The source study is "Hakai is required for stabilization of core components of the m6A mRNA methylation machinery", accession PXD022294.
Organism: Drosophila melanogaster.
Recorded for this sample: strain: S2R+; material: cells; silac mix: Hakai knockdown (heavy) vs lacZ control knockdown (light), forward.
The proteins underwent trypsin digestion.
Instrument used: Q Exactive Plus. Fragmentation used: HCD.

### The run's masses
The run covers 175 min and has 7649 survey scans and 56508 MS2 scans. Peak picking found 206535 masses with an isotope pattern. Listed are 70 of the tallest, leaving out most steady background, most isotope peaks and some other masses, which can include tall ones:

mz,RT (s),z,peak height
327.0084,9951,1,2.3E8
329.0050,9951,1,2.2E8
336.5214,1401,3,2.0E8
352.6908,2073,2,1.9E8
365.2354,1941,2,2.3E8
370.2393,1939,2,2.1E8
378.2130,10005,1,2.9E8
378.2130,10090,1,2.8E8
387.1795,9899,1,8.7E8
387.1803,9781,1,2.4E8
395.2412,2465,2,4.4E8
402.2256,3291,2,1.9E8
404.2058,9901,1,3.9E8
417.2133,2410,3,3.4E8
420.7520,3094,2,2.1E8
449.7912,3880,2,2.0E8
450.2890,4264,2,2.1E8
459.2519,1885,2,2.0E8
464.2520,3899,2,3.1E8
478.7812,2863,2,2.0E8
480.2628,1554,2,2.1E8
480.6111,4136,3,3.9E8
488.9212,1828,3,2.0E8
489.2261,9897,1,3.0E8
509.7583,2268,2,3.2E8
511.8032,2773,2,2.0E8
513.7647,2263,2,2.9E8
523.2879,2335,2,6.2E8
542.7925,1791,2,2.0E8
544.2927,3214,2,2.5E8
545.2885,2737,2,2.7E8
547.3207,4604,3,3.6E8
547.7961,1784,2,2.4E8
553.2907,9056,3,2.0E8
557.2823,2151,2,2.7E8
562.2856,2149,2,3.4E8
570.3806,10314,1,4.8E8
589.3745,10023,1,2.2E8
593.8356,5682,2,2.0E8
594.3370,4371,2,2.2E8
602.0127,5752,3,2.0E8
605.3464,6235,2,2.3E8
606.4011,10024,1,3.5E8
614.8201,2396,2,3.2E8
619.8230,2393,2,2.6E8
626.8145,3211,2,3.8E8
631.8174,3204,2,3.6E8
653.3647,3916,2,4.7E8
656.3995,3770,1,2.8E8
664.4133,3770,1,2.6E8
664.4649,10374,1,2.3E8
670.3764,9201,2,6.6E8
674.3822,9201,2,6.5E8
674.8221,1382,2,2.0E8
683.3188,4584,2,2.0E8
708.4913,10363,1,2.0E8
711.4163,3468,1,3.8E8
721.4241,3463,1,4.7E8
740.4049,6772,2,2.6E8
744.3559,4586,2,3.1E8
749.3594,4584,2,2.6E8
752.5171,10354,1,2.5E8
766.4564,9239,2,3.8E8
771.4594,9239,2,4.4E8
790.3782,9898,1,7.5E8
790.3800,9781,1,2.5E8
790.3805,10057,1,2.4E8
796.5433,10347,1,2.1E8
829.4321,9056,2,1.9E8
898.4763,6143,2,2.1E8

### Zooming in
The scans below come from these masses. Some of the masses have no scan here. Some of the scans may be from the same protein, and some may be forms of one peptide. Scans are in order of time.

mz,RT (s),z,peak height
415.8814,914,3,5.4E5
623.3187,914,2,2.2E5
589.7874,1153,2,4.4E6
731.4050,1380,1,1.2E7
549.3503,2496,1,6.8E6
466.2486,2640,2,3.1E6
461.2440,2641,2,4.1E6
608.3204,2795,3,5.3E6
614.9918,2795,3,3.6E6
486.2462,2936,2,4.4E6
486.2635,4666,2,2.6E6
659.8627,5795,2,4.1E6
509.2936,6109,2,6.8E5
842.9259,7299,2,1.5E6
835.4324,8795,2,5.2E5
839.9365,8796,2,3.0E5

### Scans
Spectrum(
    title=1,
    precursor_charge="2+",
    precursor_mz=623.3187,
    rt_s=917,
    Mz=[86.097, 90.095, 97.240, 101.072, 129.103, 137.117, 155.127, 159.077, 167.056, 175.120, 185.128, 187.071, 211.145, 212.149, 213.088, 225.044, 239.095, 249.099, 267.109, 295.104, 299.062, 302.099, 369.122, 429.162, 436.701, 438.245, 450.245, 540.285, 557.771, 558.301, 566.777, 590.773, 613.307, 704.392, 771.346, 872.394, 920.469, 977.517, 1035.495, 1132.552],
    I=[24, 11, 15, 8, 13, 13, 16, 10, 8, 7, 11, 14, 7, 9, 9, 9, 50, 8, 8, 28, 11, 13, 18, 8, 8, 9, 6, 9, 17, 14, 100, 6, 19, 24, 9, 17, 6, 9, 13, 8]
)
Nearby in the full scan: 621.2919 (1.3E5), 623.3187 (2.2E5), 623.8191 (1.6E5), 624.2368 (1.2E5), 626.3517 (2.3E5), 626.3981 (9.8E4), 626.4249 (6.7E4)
Candidate: IPDSEPDGSK(+8.01)GK(+8.01)
Confidence: 0.99
Protein: Uncharacterized protein, isoform C (Dmel\CG9784, M9PHS8)
Annotated peaks: 86.097 (immonium L/I), 137.117 (y1-H2O), 155.127 (y1), 211.145 (b2), 212.149 (y2), 429.162 (int PDSE), 557.771 (y11-H2O^2+), 566.777 (y11^2+), 704.392 (y7), 920.469 (y9), 1035.495 (y10), 1132.552 (y11)

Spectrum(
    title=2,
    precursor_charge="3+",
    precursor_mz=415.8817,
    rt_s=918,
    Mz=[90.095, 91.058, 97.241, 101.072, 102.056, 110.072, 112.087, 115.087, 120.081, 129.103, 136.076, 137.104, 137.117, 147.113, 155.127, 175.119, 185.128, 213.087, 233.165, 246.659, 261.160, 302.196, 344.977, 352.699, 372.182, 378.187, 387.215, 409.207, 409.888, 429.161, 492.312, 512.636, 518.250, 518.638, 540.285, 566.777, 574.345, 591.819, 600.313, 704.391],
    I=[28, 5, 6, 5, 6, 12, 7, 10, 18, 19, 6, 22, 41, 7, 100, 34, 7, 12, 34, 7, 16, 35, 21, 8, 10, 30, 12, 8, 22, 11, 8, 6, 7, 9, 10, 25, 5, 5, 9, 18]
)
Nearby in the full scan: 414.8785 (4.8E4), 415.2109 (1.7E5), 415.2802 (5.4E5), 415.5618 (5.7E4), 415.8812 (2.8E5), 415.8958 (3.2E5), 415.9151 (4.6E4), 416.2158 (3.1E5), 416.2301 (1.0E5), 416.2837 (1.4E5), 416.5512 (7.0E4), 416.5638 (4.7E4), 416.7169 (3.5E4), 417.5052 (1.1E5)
Same neutral mass as scan 1, in a different charge state and at about the same time. The peaks in common include scan 1's y1, y7 and y11^2+.
Candidate: IPDSEPDGSK(+8.01)GK(+8.01)
Confidence: 0.70
Protein: Uncharacterized protein, isoform C (Dmel\CG9784, M9PHS8), if the peptide is right
Annotated peaks: 102.056 (immonium E), 137.117 (y1-H2O), 155.127 (y1), 246.659 (y5^2+), 352.699 (y7^2+), 378.187 (y11^3+), 429.161 (int PDSE), 492.312 (y5), 518.250 (y10^2+), 566.777 (y11^2+), 704.391 (y7)

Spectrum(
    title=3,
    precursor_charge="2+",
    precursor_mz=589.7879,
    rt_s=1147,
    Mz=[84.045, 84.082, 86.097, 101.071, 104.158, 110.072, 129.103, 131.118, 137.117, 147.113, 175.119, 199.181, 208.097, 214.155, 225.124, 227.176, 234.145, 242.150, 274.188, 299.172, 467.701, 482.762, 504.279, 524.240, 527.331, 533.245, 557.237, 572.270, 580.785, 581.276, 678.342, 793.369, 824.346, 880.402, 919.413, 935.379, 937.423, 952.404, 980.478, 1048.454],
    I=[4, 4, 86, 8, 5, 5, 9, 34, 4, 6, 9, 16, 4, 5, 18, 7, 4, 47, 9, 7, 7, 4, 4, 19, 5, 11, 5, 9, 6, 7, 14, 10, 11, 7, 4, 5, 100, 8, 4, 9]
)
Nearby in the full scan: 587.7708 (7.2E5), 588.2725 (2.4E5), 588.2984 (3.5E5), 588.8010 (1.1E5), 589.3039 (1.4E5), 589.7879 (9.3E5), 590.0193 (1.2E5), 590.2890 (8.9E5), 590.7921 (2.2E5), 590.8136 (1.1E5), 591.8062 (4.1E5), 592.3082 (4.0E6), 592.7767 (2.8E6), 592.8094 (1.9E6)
Candidate: LQGSDSSTEVR
Confidence: 0.99
Protein: Uncharacterized protein, isoform C (Dmel\CG9784, M9PHS8)
Annotated peaks: 84.045 (immonium E-H2O), 86.097 (immonium L/I), 101.071 (immonium Q), 175.119 (y1), 214.155 (a2), 225.124 (b2-NH3), 242.150 (b2), 274.188 (y2), 299.172 (b3), 504.279 (y4), 524.240 (y10-H2O^2+), 533.245 (y10^2+), 580.785 (parent-H2O^2+), 581.276 (parent-NH3^2+), 678.342 (y6), 793.369 (y7), 880.402 (y8), 919.413 (y9-H2O), 937.423 (y9), 1048.454 (y10-NH3)

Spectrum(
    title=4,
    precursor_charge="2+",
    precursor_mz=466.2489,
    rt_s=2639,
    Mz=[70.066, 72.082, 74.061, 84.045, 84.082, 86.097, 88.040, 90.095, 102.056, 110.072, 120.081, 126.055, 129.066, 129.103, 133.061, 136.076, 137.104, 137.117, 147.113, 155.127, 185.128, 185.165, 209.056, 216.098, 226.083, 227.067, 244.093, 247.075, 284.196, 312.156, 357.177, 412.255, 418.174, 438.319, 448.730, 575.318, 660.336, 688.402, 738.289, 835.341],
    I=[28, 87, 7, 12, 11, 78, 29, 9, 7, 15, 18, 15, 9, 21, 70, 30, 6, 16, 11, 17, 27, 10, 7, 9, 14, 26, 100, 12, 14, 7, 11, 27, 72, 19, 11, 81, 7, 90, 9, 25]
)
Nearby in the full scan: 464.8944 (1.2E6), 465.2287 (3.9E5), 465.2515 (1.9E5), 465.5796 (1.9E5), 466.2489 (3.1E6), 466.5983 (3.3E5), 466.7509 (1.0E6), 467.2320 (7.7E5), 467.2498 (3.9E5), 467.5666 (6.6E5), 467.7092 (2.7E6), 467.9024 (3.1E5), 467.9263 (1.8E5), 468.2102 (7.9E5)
Candidate: DQLYQVR(+10.01)
Confidence: 0.99
Protein: Uncharacterized protein, isoform C (Dmel\CG9784, M9PHS8)
Annotated peaks: 72.082 (immonium V), 84.045 (immonium Q-NH3), 86.097 (immonium L/I), 88.040 (a1), 136.076 (immonium Y), 185.128 (y1), 216.098 (a2), 226.083 (b2-H2O), 227.067 (b2-NH3), 244.093 (b2), 284.196 (y2), 357.177 (b3), 412.255 (y3), 575.318 (y4), 688.402 (y5)

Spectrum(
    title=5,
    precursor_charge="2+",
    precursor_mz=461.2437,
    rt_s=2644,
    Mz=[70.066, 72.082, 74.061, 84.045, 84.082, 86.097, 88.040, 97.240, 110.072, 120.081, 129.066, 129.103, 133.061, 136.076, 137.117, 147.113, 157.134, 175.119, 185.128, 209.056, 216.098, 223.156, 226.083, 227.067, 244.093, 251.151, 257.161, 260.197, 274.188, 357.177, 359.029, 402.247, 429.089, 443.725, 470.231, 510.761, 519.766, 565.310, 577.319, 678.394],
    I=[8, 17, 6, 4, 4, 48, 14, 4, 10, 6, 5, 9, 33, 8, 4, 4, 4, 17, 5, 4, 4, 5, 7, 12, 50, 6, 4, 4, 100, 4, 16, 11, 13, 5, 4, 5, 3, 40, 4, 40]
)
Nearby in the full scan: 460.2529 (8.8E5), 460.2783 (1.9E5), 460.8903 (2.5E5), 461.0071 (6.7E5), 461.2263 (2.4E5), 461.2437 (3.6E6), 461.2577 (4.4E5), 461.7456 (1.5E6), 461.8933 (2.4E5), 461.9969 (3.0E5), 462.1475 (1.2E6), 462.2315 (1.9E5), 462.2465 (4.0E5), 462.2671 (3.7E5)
Relative to scan 4, this peptide measures about 10.01 Da lighter. Recurring here: that scan's b2 and b3. Shifted by that mass: scan 4's y1 to 175.119, y2 to 274.188, y3 to 402.247, y4 to 565.310, y5 to 678.394.
Candidate: DQLYQVR
Confidence: 0.95
Protein: Uncharacterized protein, isoform C (Dmel\CG9784, M9PHS8)
Annotated peaks: 72.082 (immonium V), 84.045 (immonium Q-NH3), 86.097 (immonium L/I), 88.040 (a1), 136.076 (immonium Y), 175.119 (y1), 216.098 (a2), 226.083 (b2-H2O), 227.067 (b2-NH3), 244.093 (b2), 257.161 (y2-NH3), 274.188 (y2), 357.177 (b3), 402.247 (y3), 565.310 (y4), 678.394 (y5)

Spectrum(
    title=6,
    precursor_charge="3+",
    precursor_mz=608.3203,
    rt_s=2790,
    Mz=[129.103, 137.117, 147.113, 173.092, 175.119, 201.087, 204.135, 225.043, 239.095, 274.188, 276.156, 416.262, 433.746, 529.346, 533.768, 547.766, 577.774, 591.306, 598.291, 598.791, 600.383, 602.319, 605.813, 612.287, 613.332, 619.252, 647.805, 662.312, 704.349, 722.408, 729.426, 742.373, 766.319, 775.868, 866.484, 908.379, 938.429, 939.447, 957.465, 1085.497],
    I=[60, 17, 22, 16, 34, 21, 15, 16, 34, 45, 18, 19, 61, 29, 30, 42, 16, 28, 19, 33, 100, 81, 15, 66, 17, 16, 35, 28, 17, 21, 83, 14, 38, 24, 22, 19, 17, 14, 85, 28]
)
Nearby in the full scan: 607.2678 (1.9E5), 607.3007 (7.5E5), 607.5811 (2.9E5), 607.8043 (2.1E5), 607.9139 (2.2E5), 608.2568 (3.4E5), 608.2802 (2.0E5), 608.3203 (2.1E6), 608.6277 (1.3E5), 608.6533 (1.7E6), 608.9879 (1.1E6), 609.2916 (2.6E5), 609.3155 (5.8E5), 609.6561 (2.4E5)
Candidate: ELVRDESQHEALIQR
Confidence: 0.99
Protein: Uncharacterized protein, isoform C (Dmel\CG9784, M9PHS8)
Annotated peaks: 173.092 (int EA-CO), 175.119 (y1), 201.087 (int EA), 416.262 (y3), 433.746 (y7^2+), 529.346 (y4), 547.766 (b9^2+), 600.383 (y5), 602.319 (parent-H2O^3+), 605.813 (y10^2+), 612.287 (b10^2+), 613.332 (b5), 647.805 (b11^2+), 704.349 (b12^2+), 729.426 (y6), 742.373 (b6), 866.484 (y7), 939.447 (b8-H2O), 957.465 (b8)

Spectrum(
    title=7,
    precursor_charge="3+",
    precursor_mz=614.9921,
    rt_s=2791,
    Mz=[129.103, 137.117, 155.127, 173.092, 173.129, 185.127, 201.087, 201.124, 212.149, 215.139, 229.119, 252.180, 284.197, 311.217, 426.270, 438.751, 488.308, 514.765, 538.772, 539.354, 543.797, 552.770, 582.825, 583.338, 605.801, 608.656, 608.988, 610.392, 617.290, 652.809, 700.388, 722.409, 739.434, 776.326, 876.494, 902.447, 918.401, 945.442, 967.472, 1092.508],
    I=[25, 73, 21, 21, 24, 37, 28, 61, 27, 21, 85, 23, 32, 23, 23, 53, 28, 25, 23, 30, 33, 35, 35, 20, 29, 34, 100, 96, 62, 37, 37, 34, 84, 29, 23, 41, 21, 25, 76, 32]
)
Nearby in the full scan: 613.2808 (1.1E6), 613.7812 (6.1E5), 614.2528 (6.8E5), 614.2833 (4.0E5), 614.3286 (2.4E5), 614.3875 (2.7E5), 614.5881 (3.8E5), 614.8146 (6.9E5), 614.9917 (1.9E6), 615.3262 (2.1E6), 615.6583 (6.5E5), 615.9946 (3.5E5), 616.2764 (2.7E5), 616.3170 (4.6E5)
Candidate: ELVR(+10.01)DESQHEALIQR(+10.01)
Confidence: 0.90
Protein: Uncharacterized protein, isoform C (Dmel\CG9784, M9PHS8)
Annotated peaks: 173.092 (int EA-CO), 185.127 (y1), 201.087 (int EA), 215.139 (a2), 426.270 (y3), 438.751 (y7^2+), 539.354 (y4), 552.770 (b9^2+), 608.988 (parent-H2O^3+), 610.392 (y5), 617.290 (b10^2+), 652.809 (b11^2+), 722.409 (y6-NH3), 739.434 (y6), 876.494 (y7), 967.472 (b8)

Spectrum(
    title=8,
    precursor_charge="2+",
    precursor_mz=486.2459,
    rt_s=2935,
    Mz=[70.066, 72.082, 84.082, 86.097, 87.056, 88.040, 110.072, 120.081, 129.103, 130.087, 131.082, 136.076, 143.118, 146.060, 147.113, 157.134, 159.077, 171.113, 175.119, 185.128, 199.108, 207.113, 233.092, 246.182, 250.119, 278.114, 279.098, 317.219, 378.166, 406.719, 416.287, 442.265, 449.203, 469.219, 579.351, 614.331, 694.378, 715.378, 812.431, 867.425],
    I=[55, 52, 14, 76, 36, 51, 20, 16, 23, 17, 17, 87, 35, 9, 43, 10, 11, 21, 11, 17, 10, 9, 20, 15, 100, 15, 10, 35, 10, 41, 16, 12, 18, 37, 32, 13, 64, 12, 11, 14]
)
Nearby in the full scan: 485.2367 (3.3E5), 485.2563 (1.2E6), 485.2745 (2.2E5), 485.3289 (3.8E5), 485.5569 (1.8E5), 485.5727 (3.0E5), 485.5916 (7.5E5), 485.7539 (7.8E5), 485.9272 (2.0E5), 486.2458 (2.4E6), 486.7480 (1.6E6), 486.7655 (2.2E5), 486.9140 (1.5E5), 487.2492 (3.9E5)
Candidate: NYDYVAVK
Confidence: 0.99
Protein: Uncharacterized protein, isoform C (Dmel\CG9784, M9PHS8)
Annotated peaks: 72.082 (immonium V), 84.082 (immonium K-NH3), 87.056 (a1), 88.040 (immonium D), 129.103 (y1-H2O), 130.087 (y1-NH3), 136.076 (immonium Y), 143.118 (int VA-CO), 147.113 (y1), 171.113 (int VA), 246.182 (y2), 250.119 (a2), 278.114 (b2), 279.098 (int YD), 317.219 (y3), 378.166 (int DYV), 416.287 (y4), 449.203 (int DYVA), 579.351 (y5), 694.378 (y6)

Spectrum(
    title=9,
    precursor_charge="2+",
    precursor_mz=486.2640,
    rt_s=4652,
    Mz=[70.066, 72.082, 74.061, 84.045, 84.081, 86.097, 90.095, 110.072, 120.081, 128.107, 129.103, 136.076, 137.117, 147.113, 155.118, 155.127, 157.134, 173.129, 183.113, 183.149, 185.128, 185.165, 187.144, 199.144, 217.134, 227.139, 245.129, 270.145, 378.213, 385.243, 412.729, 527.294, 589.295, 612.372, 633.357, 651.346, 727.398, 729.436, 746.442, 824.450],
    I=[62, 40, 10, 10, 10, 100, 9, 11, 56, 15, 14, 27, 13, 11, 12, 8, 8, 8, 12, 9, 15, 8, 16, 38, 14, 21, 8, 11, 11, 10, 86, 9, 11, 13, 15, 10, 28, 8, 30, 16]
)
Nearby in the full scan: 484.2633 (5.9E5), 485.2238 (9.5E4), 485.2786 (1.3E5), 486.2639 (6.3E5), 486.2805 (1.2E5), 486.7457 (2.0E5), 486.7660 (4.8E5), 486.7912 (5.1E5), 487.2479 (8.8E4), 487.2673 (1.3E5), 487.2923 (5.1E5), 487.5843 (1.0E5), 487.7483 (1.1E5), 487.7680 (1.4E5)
Candidate: FPDNISLR(+10.01)
Confidence: 0.99
Protein: Uncharacterized protein, isoform C (Dmel\CG9784, M9PHS8)
Annotated peaks: 70.066 (immonium P), 86.097 (immonium L/I), 120.081 (immonium F), 185.128 (y1), 217.134 (a2), 245.129 (b2), 385.243 (y3), 412.729 (y7^2+), 612.372 (y5), 727.398 (y6), 824.450 (y7)

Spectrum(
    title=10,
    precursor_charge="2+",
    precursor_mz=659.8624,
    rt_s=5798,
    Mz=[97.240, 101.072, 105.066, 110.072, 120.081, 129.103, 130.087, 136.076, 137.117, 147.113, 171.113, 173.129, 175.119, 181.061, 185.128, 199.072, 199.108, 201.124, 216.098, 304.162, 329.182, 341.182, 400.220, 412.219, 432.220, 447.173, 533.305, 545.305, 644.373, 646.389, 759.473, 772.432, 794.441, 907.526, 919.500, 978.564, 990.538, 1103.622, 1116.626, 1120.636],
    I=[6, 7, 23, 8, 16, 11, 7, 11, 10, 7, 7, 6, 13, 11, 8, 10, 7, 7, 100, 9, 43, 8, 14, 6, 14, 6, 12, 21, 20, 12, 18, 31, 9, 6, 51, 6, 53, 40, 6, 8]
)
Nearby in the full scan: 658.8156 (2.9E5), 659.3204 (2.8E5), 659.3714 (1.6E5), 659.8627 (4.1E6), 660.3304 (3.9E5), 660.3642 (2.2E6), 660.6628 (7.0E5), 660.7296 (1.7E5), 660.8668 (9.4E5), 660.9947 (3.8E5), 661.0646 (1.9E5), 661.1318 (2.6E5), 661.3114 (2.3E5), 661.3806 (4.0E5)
Candidate: SQLAFQVLQER
Confidence: 0.99
Protein: Uncharacterized protein, isoform C (Dmel\CG9784, M9PHS8)
Annotated peaks: 101.072 (immonium Q), 120.081 (immonium F), 175.119 (y1), 185.128 (int LA), 199.072 (b2-NH3), 216.098 (b2), 304.162 (y2), 329.182 (b3), 400.220 (b4), 432.220 (y3), 545.305 (y4), 644.373 (y5), 772.432 (y6), 919.500 (y7), 990.538 (y8), 1103.622 (y9)

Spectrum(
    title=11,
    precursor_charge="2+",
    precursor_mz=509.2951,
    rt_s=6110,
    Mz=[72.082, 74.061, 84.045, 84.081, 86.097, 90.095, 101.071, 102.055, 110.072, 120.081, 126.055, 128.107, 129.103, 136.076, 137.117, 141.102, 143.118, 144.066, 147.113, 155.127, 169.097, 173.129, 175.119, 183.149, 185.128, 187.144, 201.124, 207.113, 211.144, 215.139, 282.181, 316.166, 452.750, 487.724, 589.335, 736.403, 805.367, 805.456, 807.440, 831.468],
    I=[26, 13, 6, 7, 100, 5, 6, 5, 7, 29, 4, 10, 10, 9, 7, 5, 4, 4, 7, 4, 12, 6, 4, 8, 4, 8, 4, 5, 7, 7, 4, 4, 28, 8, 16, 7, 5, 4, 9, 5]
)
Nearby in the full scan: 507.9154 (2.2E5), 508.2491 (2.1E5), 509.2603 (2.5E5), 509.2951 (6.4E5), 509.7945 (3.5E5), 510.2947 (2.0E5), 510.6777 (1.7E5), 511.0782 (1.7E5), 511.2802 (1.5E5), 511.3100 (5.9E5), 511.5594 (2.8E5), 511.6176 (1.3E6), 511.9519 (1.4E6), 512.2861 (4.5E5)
Candidate: LPAFPPTFK
Confidence: 0.99
Protein: Uncharacterized protein, isoform C (Dmel\CG9784, M9PHS8)
Annotated peaks: 74.061 (immonium T), 84.081 (immonium K-NH3), 86.097 (immonium L/I), 120.081 (immonium F), 129.103 (y1-H2O), 141.102 (int PA-CO), 147.113 (y1), 169.097 (int PA), 183.149 (a2), 211.144 (b2), 282.181 (b3), 316.166 (int PAF), 452.750 (y8^2+), 589.335 (y5), 736.403 (y6), 807.440 (y7)

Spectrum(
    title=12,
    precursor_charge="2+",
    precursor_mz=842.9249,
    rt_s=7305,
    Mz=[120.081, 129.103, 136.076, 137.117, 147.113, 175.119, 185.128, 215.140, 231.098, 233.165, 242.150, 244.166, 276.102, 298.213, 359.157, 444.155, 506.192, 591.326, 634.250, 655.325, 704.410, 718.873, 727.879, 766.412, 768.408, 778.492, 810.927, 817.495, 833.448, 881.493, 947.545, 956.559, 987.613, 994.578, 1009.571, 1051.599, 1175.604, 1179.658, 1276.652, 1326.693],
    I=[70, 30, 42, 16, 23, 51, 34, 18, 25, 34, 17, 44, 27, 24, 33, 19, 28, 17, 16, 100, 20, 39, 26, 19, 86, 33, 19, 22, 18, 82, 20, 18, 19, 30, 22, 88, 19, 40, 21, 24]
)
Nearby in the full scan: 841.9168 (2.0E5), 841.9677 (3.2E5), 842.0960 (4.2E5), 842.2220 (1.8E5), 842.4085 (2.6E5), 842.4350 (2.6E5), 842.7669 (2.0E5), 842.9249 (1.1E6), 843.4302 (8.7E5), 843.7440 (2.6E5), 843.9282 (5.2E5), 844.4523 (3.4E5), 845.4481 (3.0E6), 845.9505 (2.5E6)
Candidate: TEQM(+15.99)QGLLLSM(+15.99)FVR
Confidence: 0.99
Protein: Uncharacterized protein, isoform C (Dmel\CG9784, M9PHS8)
Annotated peaks: 120.081 (immonium F), 175.119 (y1), 231.098 (b2), 276.102 (int QM(+15.99)), 359.157 (b3), 506.192 (b4), 591.326 (y5-CH4SO), 634.250 (b5), 655.325 (y5), 704.410 (y6-CH4SO), 718.873 (y12-H2O^2+), 727.879 (y12^2+), 768.408 (y6), 810.927 (parent-CH4SO^2+), 817.495 (y7-CH4SO), 881.493 (y7), 994.578 (y8), 1051.599 (y9), 1179.658 (y10), 1326.693 (y11)

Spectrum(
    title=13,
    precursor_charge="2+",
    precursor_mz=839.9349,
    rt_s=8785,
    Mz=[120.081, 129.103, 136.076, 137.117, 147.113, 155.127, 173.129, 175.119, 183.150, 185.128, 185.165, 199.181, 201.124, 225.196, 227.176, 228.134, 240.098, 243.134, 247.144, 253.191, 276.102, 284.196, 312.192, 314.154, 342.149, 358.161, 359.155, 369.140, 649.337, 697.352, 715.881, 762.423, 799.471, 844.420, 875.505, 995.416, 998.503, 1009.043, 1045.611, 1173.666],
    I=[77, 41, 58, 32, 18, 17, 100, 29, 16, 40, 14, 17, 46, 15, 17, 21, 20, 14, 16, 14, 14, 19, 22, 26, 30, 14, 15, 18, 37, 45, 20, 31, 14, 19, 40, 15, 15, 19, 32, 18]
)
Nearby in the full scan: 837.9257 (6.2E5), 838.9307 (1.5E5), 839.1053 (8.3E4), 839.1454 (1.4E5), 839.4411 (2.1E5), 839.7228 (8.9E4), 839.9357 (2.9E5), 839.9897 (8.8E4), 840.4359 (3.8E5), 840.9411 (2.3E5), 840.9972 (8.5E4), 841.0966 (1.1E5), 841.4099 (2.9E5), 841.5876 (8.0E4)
Relative to scan 12, this peptide measures about 5.98 Da lighter. Recurring here: that scan's b3. Moved by the same mass: that scan's y5 to 649.337, y6 to 762.423, y7 to 875.505, y9 to 1045.611, y10 to 1173.666.
Candidate: TEQM(+15.99)QGLLLSMFVR(+10.01)
Confidence: 0.99
Protein: Uncharacterized protein, isoform C (Dmel\CG9784, M9PHS8)
Annotated peaks: 120.081 (immonium F), 185.128 (y1), 284.196 (y2), 359.155 (b3), 649.337 (y5), 715.881 (y12-H2O^2+), 762.423 (y6), 875.505 (y7), 1045.611 (y9), 1173.666 (y10)

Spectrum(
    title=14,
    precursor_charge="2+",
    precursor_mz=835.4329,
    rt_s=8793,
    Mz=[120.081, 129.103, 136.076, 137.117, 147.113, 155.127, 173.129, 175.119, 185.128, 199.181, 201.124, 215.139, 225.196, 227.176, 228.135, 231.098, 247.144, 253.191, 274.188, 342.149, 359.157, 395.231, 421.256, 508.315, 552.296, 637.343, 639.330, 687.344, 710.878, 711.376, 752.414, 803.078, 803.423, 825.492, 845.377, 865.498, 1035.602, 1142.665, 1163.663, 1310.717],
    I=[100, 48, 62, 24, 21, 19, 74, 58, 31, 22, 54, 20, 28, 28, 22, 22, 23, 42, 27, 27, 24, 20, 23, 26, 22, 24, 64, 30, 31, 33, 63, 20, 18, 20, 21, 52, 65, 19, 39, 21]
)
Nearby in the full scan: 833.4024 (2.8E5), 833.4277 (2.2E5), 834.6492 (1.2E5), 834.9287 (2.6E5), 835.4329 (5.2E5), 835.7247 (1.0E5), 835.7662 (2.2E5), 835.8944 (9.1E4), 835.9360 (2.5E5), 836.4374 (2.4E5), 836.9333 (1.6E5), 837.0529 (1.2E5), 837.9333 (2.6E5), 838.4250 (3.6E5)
Candidate: TEQM(+15.99)QGLLLSMFVR picked at isotope +1
Confidence: 0.99
Protein: Uncharacterized protein, isoform C (Dmel\CG9784, M9PHS8)
Annotated peaks: 120.081 (immonium F), 173.129 (int LS-CO), 175.119 (y1), 199.181 (int LL-CO), 201.124 (int LS), 227.176 (int LL), 231.098 (b2), 247.144 (int FV), 274.188 (y2), 359.157 (b3), 421.256 (y3), 552.296 (y4), 639.330 (y5), 710.878 (y12-H2O^2+), 711.376 (y12-NH3^2+), 752.414 (y6), 865.498 (y7), 1035.602 (y9), 1163.663 (y10)

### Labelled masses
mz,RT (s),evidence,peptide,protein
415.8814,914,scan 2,IPDSEPDGSK(+8.01)GK(+8.01) (uncertain),"Uncharacterized protein, isoform C (M9PHS8), if the peptide is right"
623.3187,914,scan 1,IPDSEPDGSK(+8.01)GK(+8.01),"Uncharacterized protein, isoform C (M9PHS8)"
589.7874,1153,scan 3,LQGSDSSTEVR,"Uncharacterized protein, isoform C (M9PHS8)"
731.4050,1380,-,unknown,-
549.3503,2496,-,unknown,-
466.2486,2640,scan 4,DQLYQVR(+10.01),"Uncharacterized protein, isoform C (M9PHS8)"
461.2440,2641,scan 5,DQLYQVR,"Uncharacterized protein, isoform C (M9PHS8)"
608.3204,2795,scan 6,ELVRDESQHEALIQR,"Uncharacterized protein, isoform C (M9PHS8)"
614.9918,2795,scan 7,ELVR(+10.01)DESQHEALIQR(+10.01),"Uncharacterized protein, isoform C (M9PHS8)"
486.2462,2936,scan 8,NYDYVAVK,"Uncharacterized protein, isoform C (M9PHS8)"
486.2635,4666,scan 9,FPDNISLR(+10.01),"Uncharacterized protein, isoform C (M9PHS8)"
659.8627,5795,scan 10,SQLAFQVLQER,"Uncharacterized protein, isoform C (M9PHS8)"
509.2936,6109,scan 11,LPAFPPTFK,"Uncharacterized protein, isoform C (M9PHS8)"
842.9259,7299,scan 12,TEQM(+15.99)QGLLLSM(+15.99)FVR,"Uncharacterized protein, isoform C (M9PHS8)"
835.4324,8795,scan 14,TEQM(+15.99)QGLLLSMFVR picked at isotope +1,"Uncharacterized protein, isoform C (M9PHS8)"
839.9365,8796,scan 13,TEQM(+15.99)QGLLLSMFVR(+10.01),"Uncharacterized protein, isoform C (M9PHS8)"

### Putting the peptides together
- Scans 1, 3, 4, 5, 6, 7, 8, 9, 10, 11, 12, 13 and 14: 9 peptides of Uncharacterized protein, isoform C (Dmel\CG9784, M9PHS8). These scans cover residues 12-23, 44-51, 110-131, 225-257 and 260-279 of its 519 residues. Scan 2 may belong here too.